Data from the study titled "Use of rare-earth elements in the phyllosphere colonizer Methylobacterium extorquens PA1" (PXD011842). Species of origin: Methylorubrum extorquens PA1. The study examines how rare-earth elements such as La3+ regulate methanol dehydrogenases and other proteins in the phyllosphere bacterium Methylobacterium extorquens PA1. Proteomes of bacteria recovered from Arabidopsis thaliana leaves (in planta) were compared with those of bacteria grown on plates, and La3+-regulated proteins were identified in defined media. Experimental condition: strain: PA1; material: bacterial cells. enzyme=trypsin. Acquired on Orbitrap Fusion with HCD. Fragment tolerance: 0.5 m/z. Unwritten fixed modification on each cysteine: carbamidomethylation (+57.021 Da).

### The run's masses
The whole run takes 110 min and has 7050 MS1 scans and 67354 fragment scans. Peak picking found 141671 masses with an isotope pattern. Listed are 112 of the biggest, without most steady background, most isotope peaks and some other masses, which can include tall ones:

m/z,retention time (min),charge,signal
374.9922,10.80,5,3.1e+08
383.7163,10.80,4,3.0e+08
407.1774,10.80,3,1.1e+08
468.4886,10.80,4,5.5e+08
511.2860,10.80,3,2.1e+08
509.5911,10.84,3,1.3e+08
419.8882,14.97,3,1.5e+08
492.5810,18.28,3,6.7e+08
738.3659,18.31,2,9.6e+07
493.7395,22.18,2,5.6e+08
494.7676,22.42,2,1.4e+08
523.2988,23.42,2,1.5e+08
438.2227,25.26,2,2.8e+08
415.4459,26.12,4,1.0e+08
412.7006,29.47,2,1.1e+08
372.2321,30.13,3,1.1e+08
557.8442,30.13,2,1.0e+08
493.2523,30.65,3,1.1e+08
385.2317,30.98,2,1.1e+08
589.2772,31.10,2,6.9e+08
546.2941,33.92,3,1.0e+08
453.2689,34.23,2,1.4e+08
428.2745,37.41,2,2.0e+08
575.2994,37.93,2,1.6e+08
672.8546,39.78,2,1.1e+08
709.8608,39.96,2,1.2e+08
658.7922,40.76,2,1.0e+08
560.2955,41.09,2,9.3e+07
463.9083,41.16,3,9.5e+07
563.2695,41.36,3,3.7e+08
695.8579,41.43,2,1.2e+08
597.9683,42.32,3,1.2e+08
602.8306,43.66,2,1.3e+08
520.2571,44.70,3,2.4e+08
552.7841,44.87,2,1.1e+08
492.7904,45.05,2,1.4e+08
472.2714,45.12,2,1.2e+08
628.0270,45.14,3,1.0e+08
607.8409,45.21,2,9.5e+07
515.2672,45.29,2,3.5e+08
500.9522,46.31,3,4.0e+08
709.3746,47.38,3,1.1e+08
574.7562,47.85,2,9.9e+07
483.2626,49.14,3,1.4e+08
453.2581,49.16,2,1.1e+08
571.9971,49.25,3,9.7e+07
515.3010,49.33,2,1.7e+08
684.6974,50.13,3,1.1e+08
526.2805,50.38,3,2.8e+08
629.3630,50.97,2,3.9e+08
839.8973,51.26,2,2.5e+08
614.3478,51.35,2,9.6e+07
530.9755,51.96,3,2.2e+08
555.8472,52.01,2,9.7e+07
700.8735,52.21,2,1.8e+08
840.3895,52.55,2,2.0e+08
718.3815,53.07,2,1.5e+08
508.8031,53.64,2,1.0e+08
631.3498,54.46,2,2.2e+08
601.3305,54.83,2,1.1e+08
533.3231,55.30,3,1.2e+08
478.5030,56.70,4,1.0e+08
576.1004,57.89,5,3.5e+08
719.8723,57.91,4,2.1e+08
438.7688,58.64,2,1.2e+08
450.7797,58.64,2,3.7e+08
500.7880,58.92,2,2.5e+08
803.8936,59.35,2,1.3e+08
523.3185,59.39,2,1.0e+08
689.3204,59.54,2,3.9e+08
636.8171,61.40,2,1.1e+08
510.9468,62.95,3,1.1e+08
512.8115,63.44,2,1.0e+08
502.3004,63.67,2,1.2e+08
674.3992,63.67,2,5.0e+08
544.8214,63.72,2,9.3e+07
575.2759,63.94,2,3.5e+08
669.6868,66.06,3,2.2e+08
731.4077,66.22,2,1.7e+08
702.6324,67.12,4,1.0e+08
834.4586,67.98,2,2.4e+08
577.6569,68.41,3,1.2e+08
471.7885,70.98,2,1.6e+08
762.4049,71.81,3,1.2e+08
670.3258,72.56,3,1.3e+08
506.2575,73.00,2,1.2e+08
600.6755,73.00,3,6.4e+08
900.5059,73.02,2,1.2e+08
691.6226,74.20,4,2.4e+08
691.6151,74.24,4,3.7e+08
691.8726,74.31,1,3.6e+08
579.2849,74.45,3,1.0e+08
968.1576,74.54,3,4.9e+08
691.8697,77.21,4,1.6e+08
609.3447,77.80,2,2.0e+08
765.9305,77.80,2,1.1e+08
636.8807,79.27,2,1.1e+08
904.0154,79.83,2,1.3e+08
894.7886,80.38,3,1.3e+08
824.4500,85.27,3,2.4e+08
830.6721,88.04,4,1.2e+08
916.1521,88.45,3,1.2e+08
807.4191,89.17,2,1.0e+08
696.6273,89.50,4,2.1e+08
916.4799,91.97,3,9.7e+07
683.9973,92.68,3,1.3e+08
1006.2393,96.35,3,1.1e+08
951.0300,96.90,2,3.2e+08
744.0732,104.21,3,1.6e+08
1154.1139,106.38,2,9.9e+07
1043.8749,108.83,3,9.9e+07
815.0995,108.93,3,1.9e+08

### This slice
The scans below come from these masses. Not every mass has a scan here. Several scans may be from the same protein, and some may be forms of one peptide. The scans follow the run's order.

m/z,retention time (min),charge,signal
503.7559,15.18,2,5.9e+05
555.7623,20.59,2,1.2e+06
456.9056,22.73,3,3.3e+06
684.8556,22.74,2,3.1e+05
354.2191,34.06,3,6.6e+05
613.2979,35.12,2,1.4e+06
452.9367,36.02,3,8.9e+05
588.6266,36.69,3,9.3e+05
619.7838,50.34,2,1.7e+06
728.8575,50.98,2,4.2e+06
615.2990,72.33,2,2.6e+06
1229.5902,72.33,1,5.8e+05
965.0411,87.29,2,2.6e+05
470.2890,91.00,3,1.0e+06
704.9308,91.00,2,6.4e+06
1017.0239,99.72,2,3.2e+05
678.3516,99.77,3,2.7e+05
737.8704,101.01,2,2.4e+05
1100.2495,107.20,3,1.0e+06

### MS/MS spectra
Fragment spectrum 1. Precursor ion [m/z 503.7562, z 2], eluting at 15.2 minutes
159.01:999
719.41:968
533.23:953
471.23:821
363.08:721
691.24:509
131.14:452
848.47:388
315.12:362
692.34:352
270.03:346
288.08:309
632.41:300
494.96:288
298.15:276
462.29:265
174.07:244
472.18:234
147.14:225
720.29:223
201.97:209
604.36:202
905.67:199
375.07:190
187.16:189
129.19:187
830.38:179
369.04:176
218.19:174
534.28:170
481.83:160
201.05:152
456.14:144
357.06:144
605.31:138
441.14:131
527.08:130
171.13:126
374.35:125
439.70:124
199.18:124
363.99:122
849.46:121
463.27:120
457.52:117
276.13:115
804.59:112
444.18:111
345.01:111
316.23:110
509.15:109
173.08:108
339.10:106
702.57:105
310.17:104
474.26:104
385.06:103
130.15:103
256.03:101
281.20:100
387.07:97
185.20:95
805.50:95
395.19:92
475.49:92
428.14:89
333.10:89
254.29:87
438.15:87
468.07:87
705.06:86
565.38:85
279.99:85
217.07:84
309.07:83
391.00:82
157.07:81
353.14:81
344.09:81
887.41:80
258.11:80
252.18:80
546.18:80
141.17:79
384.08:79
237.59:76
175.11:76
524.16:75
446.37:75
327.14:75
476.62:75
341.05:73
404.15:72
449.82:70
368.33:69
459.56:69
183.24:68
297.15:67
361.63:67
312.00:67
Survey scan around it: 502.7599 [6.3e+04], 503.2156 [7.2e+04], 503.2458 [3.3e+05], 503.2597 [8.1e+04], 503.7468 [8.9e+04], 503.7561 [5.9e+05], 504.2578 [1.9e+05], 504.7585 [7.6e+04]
Best match: TGESVAVSEK, confident, 99%
Annotation: 159.01 b_2, 719.41 y_7, 533.23 y_5, 363.08 y_3, 131.14 a_2, 848.47 y_8, 270.03 b_3-H2O, 288.08 b_3, 632.41 y_6, 494.96 precursor-H2O++, 462.29 y_4, 147.14 y_1, 720.29 y_7 isotope, 905.67 y_9, 375.07 b_4, 129.19 y_1-H2O, 534.28 y_5 isotope, 456.14 b_5-H2O, 357.06 b_4-H2O, 363.99 y_3 isotope, 849.46 y_8 isotope, 276.13 y_2, 474.26 b_5, 141.17 b_2-H2O

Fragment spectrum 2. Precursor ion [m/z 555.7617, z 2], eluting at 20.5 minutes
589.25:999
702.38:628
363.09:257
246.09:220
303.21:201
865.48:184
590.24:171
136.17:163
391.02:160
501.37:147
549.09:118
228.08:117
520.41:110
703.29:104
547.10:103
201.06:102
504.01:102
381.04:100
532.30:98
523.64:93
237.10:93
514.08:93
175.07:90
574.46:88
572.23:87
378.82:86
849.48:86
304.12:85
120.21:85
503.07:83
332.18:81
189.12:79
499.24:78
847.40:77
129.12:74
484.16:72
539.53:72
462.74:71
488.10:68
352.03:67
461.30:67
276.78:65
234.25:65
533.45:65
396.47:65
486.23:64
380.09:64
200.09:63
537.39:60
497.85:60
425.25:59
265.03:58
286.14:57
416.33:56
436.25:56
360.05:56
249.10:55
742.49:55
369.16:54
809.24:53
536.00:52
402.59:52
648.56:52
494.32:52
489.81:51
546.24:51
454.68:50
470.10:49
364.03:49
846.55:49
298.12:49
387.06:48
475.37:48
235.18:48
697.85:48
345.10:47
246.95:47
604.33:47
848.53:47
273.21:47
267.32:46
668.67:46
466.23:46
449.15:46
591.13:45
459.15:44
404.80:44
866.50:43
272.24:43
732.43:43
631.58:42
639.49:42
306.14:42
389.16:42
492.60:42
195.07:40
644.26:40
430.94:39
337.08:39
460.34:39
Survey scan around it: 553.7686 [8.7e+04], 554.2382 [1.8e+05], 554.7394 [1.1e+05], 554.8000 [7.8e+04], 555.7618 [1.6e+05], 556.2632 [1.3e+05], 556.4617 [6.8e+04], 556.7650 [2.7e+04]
Best match: SGTYLGNDGAR, confident, 99%
Annotation: 589.25 y_6, 702.38 y_7, 246.09 b_3 or y_2, 303.21 y_3, 865.48 y_8, 590.24 y_6 isotope, 136.17 imm Y, 228.08 b_3-H2O, 703.29 y_7 isotope, 532.30 y_5, 175.07 y_1, 572.23 y_6-NH3, 866.50 y_8 isotope

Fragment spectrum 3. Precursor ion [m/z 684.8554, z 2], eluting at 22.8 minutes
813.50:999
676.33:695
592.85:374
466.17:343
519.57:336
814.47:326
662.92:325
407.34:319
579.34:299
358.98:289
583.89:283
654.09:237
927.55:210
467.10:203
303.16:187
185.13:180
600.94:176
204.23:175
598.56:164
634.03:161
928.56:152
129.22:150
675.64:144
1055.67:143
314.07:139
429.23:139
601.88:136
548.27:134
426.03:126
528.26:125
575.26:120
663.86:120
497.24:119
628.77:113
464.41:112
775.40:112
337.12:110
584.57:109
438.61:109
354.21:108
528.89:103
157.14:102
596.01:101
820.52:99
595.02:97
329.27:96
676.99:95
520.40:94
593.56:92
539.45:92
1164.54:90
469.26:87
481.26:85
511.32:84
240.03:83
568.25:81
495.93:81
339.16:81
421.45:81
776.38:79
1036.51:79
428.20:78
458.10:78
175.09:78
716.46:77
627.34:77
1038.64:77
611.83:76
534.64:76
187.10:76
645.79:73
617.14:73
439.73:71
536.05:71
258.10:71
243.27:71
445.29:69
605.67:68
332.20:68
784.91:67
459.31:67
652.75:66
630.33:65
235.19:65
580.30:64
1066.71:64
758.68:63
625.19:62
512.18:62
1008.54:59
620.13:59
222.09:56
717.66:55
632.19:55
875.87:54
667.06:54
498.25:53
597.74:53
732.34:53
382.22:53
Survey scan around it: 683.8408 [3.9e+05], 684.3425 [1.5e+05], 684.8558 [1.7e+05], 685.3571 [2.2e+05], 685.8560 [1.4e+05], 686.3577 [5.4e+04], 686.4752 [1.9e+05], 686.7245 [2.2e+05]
Best match: IAEQNPHLYQR, confident, 99%
Annotation: 813.50 y_6, 676.33 precursor-H2O++, 592.85 y_9++, 466.17 y_3, 814.47 y_6 isotope, 407.34 y_6++, 579.34 y_4, 358.98 y_5++, 927.55 y_7, 303.16 y_2, 185.13 b_2, 928.56 y_7 isotope, 1055.67 y_8, 314.07 b_3, 528.26 y_8++ or a_5, 464.41 y_7++, 157.14 a_2 or y_1-H2O, 175.09 y_1, 716.46 y_5, 580.30 y_4 isotope, 1066.71 b_9

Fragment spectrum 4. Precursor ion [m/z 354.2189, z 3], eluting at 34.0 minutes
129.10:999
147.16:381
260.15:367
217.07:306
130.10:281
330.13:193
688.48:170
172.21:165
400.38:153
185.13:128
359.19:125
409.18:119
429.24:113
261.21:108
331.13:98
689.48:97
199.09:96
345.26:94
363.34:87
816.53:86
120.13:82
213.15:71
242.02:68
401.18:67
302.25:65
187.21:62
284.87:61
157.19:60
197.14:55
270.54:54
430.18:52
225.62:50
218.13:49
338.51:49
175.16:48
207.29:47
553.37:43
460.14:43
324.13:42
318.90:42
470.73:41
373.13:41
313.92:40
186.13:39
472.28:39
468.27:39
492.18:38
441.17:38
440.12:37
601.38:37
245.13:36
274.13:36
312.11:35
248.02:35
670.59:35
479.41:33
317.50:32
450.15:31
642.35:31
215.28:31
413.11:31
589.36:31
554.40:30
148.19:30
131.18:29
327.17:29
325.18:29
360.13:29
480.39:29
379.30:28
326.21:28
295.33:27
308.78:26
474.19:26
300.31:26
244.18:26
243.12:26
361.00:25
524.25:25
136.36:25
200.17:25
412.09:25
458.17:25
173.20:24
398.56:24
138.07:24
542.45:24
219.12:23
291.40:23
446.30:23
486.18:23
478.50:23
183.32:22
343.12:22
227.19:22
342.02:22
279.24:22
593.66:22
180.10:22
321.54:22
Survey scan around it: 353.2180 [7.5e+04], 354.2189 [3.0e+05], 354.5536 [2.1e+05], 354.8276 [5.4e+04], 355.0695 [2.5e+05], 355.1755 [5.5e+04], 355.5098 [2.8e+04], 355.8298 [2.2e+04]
Best match: MIKSELVLK, confident, 99%
Annotation: 129.10 y_1-H2O, 147.16 y_1, 260.15 y_2, 217.07 a_2, 688.48 y_6, 359.19 y_3, 409.18 y_7++, 689.48 y_6 isotope, 816.53 y_7, 472.28 y_4, 601.38 y_5, 245.13 b_2, 589.36 b_5, 360.13 y_3 isotope

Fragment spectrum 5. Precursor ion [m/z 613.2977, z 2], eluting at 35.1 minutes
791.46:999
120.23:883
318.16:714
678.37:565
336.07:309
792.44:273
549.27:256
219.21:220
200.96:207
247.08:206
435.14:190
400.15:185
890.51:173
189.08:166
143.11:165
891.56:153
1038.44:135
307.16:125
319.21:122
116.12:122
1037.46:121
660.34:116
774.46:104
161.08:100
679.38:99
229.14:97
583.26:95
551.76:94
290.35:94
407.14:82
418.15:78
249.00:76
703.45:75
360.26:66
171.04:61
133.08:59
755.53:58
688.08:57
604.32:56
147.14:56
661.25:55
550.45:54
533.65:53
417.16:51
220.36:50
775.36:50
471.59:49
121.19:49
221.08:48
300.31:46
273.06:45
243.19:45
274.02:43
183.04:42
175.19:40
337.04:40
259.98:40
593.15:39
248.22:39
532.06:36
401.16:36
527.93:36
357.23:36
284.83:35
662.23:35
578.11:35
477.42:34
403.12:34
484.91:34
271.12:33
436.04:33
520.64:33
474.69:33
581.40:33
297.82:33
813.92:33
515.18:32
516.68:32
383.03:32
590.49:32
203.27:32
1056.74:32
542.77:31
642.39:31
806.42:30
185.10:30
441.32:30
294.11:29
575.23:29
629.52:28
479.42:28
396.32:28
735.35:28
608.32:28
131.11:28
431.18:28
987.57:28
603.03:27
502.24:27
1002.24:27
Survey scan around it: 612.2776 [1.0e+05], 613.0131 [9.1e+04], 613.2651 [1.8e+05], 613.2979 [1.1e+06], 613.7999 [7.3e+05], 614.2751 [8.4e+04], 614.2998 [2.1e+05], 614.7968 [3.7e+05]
Best match: STFVIENQCK, confident, 99%
Annotation: 791.46 y_6 or b_7, 120.23 imm F, 318.16 b_3-H2O, 678.37 y_5, 336.07 b_3, 549.27 y_4, 435.14 y_3 or b_4, 890.51 y_7, 189.08 b_2, 307.16 y_2, 1037.46 y_8, 660.34 y_5-H2O, 774.46 b_7-NH3 or y_6-NH3, 161.08 a_2, 679.38 y_5 isotope, 407.14 a_4, 171.04 b_2-H2O, 147.14 y_1, 550.45 y_4 isotope

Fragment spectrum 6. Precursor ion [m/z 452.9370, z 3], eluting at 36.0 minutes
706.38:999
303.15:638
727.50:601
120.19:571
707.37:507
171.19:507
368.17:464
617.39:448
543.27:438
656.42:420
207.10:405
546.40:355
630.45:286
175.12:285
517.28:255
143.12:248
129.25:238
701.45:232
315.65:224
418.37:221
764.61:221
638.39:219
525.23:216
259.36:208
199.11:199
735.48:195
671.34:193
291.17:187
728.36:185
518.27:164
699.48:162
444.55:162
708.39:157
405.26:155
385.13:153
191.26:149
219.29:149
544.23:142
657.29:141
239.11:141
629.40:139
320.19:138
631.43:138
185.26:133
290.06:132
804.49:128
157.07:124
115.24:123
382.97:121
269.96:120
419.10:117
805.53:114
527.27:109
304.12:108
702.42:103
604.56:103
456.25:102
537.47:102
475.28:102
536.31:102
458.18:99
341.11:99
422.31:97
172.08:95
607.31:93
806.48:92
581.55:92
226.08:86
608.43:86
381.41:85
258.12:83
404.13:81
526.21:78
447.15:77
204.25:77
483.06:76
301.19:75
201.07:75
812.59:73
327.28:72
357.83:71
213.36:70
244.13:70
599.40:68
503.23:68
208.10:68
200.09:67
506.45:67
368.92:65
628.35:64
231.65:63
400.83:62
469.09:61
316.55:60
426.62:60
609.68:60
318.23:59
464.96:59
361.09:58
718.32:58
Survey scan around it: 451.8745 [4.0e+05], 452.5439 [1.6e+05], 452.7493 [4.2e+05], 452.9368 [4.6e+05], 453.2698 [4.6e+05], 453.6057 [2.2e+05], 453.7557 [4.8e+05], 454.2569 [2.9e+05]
Best match: RIDASLAIVDKR, confident, 99%
Annotation: 303.15 y_2, 727.50 b_7, 368.17 b_3-NH3, 543.27 b_5, 656.42 b_6, 630.45 y_5, 175.12 y_1, 517.28 y_4, 701.45 y_6, 418.37 y_3, 638.39 b_6-H2O, 728.36 b_7 isotope, 657.29 b_6 isotope, 631.43 y_5 isotope, 702.42 y_6 isotope, 456.25 b_4

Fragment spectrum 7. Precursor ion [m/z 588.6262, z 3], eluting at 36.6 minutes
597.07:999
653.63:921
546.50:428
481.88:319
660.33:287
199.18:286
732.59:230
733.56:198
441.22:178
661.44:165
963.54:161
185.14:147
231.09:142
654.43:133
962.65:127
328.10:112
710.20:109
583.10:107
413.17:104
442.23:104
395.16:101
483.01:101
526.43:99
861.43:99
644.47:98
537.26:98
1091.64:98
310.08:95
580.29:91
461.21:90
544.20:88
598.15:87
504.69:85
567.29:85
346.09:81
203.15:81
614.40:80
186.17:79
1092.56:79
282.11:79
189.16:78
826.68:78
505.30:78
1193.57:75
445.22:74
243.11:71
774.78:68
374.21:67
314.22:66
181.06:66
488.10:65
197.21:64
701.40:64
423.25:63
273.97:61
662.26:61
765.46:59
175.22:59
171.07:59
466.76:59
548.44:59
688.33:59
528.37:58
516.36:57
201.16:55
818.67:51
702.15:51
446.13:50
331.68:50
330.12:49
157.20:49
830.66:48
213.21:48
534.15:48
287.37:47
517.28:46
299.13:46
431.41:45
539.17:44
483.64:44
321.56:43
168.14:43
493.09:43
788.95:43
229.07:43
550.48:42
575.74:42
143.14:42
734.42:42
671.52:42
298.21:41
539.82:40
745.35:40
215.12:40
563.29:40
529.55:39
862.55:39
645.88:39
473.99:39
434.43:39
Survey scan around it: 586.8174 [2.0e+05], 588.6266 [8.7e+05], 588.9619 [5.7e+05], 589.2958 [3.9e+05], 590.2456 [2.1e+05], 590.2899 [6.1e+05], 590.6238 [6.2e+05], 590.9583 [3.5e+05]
Best match: ESEIITETEADTAAKR, confident, 99%
Annotation: 597.07 y_11++, 653.63 y_12++, 546.50 y_5, 481.88 y_9++, 660.33 b_12++, 199.18 b_2-H2O, 732.59 y_7, 441.22 b_4-H2O, 962.65 y_9, 710.20 y_13++, 583.10 precursor-H2O+++, 861.43 y_8, 644.47 y_6-NH3 or y_12-H2O++, 1091.64 y_10, 346.09 b_3, 1092.56 y_10 isotope, 175.22 y_1, 862.55 y_8 isotope

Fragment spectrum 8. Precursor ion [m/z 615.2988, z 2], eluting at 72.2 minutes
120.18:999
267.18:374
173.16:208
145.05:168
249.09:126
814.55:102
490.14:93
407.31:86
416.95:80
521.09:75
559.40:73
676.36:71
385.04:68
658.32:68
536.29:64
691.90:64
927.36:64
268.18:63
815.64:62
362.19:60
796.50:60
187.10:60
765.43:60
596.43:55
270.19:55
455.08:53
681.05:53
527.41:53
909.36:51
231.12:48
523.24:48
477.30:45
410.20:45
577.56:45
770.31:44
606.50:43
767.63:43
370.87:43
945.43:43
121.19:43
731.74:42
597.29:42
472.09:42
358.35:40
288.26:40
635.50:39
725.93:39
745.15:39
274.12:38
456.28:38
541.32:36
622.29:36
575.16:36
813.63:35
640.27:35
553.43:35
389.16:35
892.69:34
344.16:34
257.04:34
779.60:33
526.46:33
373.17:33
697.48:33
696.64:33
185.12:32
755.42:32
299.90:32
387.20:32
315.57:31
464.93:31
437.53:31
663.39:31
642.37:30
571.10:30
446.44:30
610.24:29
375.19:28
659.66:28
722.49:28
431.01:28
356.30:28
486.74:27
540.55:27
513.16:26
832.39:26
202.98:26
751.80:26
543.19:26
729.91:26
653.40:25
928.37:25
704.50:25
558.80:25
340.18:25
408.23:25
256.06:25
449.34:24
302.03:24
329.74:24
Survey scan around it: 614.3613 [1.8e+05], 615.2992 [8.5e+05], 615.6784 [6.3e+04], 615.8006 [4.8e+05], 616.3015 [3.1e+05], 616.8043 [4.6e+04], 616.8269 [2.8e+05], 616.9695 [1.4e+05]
Best match: TATESSVSSLFT, confident, 99%
Annotation: 267.18 y_2, 173.16 b_2, 145.05 a_2, 249.09 y_2-H2O, 490.14 b_5, 676.36 b_7, 658.32 b_7-H2O, 536.29 y_5-H2O, 274.12 b_3, 375.19 a_4, 832.39 b_9-H2O, 653.40 y_6

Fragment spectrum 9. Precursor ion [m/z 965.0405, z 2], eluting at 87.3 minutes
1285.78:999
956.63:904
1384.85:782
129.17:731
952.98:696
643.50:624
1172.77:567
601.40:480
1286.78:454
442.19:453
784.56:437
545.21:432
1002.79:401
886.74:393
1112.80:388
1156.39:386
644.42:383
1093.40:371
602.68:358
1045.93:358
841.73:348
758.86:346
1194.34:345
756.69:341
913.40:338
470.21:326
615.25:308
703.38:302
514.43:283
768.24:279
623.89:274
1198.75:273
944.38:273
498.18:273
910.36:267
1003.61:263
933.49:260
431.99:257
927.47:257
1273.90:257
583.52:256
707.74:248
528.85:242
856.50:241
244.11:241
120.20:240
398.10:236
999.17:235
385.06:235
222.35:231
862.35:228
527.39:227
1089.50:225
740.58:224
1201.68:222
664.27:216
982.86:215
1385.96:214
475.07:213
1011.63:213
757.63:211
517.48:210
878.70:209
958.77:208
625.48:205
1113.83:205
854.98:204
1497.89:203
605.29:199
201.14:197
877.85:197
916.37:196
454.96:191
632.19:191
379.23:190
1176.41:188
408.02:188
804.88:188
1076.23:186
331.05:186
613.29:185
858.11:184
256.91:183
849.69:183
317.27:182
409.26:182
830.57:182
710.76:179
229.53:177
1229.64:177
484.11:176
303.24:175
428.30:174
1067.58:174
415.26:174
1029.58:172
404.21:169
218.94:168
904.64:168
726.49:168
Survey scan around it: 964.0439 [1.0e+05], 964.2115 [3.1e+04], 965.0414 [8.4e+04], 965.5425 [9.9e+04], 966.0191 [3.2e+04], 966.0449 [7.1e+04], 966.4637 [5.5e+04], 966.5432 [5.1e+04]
Best match: (carb)-MKELVITDSILPTQAVK, fairly confident, 85%; anything else, doubtful, 15%
Annotation: 1285.78 y_12, 956.63 y_9, 1384.85 y_13, 129.17 y_1-H2O, 643.50 y_6, 1172.77 y_11, 545.21 b_4, 756.69 y_7, 527.39 b_4-H2O or y_10-H2O++, 1385.96 y_13 isotope, 625.48 y_6-H2O, 1497.89 y_14, 317.27 y_3, 830.57 a_7, 303.24 b_2, 428.30 y_4-NH3, 415.26 b_3-NH3, 404.21 a_3

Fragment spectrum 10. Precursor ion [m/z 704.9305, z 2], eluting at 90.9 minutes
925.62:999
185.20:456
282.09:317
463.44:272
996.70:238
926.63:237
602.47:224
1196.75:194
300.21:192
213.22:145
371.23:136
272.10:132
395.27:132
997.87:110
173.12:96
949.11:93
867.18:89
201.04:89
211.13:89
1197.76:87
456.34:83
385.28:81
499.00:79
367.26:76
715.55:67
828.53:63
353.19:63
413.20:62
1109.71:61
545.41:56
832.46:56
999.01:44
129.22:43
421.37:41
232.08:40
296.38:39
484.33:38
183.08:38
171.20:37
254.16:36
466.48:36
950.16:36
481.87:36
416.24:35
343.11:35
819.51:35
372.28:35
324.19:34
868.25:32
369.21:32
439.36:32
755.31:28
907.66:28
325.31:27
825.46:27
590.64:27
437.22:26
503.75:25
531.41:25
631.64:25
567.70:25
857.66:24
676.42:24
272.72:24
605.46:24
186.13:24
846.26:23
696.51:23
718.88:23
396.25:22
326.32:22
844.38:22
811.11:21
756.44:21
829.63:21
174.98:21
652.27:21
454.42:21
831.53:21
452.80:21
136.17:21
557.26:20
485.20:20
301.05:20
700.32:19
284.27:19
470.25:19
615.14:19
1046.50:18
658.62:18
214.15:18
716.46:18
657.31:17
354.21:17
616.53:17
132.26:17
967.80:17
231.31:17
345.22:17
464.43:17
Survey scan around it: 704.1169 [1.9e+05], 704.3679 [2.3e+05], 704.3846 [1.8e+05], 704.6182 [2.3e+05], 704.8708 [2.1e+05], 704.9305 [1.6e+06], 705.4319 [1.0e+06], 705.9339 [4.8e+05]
Best match: VISIAPLLGEAIGR, confident, 99%
Annotation: 925.62 y_9, 185.20 a_2, 463.44 y_9++, 996.70 y_10, 926.63 y_9 isotope, 602.47 y_6, 1196.75 y_12, 300.21 b_3, 213.22 b_2, 395.27 b_4-H2O, 997.87 y_10 isotope, 1197.76 y_12 isotope, 456.34 a_5, 385.28 a_4, 715.55 y_7, 828.53 y_8, 1109.71 y_11, 545.41 y_5, 484.33 b_5, 416.24 y_4, 907.66 y_9-H2O, 676.42 b_7-H2O, 396.25 b_4-H2O isotope, 829.63 y_8 isotope, 716.46 y_7 isotope

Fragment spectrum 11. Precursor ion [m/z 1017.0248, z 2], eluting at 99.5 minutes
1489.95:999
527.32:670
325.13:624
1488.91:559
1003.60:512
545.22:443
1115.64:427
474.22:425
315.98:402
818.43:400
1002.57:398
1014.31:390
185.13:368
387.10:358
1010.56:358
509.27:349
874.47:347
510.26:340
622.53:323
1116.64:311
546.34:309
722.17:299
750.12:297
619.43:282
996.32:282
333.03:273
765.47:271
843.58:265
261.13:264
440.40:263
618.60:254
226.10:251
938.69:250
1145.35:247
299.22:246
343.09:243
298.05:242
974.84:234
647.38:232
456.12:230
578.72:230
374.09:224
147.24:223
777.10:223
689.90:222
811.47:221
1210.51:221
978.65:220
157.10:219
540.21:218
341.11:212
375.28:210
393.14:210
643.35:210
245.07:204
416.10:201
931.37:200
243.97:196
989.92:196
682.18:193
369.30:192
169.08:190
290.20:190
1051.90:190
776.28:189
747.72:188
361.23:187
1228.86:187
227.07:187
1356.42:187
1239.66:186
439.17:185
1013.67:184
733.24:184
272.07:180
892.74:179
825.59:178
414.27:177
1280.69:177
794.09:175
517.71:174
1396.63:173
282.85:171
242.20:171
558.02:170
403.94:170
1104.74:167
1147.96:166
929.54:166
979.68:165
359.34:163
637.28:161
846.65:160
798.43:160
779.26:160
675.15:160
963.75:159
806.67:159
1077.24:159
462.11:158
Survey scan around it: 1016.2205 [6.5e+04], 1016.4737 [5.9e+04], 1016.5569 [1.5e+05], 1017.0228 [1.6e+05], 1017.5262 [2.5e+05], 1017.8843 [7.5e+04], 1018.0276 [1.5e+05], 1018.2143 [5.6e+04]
Best match: ASPSMAPYILAIQDELSAR, confident, 99%
Annotation: 527.32 b_6-H2O, 325.13 b_4-H2O, 1488.91 y_13, 545.22 b_6, 1115.64 y_10, 474.22 b_5, 818.43 y_7, 1002.57 y_9, 1116.64 y_10 isotope, 343.09 b_4, 456.12 b_5-H2O, 157.10 y_1-H2O, 931.37 y_8, 1228.86 y_11

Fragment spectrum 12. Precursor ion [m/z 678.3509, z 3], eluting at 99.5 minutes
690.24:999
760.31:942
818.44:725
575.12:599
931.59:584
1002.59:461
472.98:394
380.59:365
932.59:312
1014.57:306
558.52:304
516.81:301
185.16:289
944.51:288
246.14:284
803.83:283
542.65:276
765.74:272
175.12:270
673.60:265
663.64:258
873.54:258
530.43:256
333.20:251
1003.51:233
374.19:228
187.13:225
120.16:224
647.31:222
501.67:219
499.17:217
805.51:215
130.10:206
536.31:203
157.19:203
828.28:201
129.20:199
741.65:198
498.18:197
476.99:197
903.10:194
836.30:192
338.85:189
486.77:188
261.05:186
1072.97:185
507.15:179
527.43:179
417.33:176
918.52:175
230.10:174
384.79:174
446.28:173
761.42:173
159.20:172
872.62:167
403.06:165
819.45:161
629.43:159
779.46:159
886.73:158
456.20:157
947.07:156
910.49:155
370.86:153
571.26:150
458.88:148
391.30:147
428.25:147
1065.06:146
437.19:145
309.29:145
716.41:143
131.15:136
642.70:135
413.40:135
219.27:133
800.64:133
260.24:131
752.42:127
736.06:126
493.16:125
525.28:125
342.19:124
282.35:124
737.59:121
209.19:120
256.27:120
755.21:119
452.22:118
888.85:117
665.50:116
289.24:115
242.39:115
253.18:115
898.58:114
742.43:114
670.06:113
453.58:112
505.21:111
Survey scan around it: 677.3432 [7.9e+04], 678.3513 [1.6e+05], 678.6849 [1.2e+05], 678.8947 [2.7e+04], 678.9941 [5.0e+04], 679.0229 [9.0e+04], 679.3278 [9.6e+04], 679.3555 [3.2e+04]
Same neutral mass as scan 11, at another charge and at about the same time. Recurring here: scan 11's y_7, y_8 and y_9.
Best match: ASPSMAPYILAIQDELSAR, confident, 99%
Annotation: 690.24 y_6, 818.44 y_7, 931.59 y_8, 1002.59 y_9, 932.59 y_8 isotope, 558.52 y_10++, 246.14 y_2, 175.12 y_1, 333.20 y_3, 1003.51 y_9 isotope, 918.52 b_9, 446.28 y_4, 819.45 y_7 isotope, 456.20 b_5-H2O, 428.25 y_4-H2O

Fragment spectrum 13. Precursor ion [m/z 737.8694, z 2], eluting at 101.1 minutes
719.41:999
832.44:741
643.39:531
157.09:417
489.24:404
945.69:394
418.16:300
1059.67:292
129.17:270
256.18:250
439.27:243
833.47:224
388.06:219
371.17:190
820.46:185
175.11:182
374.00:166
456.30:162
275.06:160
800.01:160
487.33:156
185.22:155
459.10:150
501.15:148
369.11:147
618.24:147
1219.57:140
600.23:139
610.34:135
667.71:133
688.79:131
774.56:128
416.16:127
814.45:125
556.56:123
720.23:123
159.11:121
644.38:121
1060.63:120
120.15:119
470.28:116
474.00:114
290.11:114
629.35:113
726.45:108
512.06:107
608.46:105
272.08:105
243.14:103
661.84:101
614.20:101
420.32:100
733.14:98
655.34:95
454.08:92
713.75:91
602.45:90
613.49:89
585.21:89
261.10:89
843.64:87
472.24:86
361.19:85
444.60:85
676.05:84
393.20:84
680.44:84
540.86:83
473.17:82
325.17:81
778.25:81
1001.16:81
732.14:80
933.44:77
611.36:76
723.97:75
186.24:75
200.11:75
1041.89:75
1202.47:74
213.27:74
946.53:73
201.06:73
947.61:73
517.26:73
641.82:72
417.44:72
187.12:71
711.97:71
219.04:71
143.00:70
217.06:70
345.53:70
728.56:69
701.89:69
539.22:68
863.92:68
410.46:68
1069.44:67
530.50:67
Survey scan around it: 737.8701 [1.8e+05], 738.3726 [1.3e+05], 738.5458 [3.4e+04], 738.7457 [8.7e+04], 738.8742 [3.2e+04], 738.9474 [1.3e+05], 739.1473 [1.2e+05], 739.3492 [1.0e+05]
Best match: (carb)-LVCNLITEAGADR, fairly confident, 90%
Annotation: 719.41 y_7, 832.44 y_8, 643.39 b_5, 157.09 b_1, 489.24 y_5, 945.69 y_9, 418.16 y_4, 1059.67 y_10, 129.17 a_1, 256.18 b_2, 833.47 y_8 isotope, 175.11 y_1, 618.24 y_6, 1219.57 y_11, 610.34 y_11++, 416.16 b_3, 814.45 y_8-H2O, 720.23 y_7 isotope, 644.38 b_5 isotope, 1060.63 y_10 isotope, 290.11 y_2, 472.24 y_5-NH3, 361.19 y_3, 1202.47 y_11-NH3, 946.53 y_9 isotope

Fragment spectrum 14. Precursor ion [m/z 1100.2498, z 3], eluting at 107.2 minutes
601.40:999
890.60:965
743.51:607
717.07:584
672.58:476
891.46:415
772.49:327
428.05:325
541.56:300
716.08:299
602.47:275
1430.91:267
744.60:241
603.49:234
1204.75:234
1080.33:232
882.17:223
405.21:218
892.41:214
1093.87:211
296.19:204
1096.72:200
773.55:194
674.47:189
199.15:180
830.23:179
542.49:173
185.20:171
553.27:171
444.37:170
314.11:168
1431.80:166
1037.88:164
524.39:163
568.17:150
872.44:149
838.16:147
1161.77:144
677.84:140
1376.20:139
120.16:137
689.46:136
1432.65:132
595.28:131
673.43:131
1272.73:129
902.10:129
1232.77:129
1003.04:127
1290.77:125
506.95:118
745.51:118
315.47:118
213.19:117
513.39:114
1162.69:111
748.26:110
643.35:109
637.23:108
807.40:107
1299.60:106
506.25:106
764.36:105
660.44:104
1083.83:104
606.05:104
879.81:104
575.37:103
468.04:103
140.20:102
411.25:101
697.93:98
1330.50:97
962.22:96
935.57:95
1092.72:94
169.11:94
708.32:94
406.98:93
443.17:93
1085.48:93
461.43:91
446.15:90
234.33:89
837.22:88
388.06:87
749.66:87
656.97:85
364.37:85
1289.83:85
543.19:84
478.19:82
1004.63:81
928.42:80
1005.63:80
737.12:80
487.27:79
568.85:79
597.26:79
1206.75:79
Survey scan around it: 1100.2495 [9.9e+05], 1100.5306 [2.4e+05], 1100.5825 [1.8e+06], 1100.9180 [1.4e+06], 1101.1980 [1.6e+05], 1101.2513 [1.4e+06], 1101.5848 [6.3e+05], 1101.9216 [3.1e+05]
Best match: VLTLDLHAGQIQGFFDIPTDNLFAAPVMVR, confident, 99%
Annotation: 601.40 y_5, 890.60 y_8, 743.51 y_7, 672.58 y_6, 891.46 y_8 isotope, 772.49 y_14++, 716.08 y_13++, 602.47 y_5 isotope, 1430.91 y_13, 744.60 y_7 isotope, 405.21 y_3, 296.19 b_3-H2O, 830.23 y_15++, 185.20 a_2, 314.11 b_3, 1431.80 y_13 isotope, 524.39 b_5-H2O, 1161.77 b_11, 120.16 imm F, 673.43 y_6 isotope, 1272.73 b_12-NH3, 1232.77 y_11, 213.19 b_2, 1162.69 b_11 isotope, 1289.83 b_12, 487.27 y_4-NH3

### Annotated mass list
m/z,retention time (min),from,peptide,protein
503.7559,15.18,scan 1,TGESVAVSEK,ihfB
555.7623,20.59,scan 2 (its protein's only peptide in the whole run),SGTYLGNDGAR,Lectin-like protein BA14k (A0AAX3WA32) (rests on one peptide)
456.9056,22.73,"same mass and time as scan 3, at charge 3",IAEQNPHLYQR,ihfB
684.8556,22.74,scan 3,IAEQNPHLYQR,ihfB
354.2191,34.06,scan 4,MIKSELVLK,ihfB
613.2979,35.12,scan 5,STFVIENQCK,Putative flagellar FlbT family protein (A0A1P8QJ38)
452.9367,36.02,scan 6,RIDASLAIVDKR,prs
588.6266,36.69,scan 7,ESEIITETEADTAAKR,Putative flagellar FlbT family protein (A0A1P8QJ38)
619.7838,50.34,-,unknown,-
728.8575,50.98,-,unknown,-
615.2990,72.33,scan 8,TATESSVSSLFT,prs
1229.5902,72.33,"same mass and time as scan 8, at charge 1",TATESSVSSLFT,prs
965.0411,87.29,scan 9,(carb)-MKELVITDSILPTQAVK,prs
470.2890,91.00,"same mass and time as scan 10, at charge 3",VISIAPLLGEAIGR,prs
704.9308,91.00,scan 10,VISIAPLLGEAIGR,prs
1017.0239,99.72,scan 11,ASPSMAPYILAIQDELSAR,Putative flagellar FlbT family protein (A0A1P8QJ38)
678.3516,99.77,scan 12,ASPSMAPYILAIQDELSAR,Putative flagellar FlbT family protein (A0A1P8QJ38)
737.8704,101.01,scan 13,(carb)-LVCNLITEAGADR,prs
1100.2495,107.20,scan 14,VLTLDLHAGQIQGFFDIPTDNLFAAPVMVR,prs

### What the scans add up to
- Scans 1, 3 and 4: 3 peptides of Integration host factor subunit beta (ihfB, A0A1P8QLS1, Methylorubrum extorquens). These scans cover residues 1-20 and 66-75 of its 102 residues.
- Scans 5, 7, 11 and 12: 3 peptides of Putative flagellar FlbT family protein (TK0001_4874, A0A1P8QJ38, Methylorubrum extorquens). These scans cover residues 27-36, 40-55 and 86-104 of its 138 residues.
- Scans 6, 8, 9, 10, 13 and 14: 6 peptides of Ribose-phosphate pyrophosphokinase (prs, A0A1S1P580, Methylorubrum extorquens). These scans cover residues 112-154, 184-195, 266-282 and 289-314 of its 314 residues.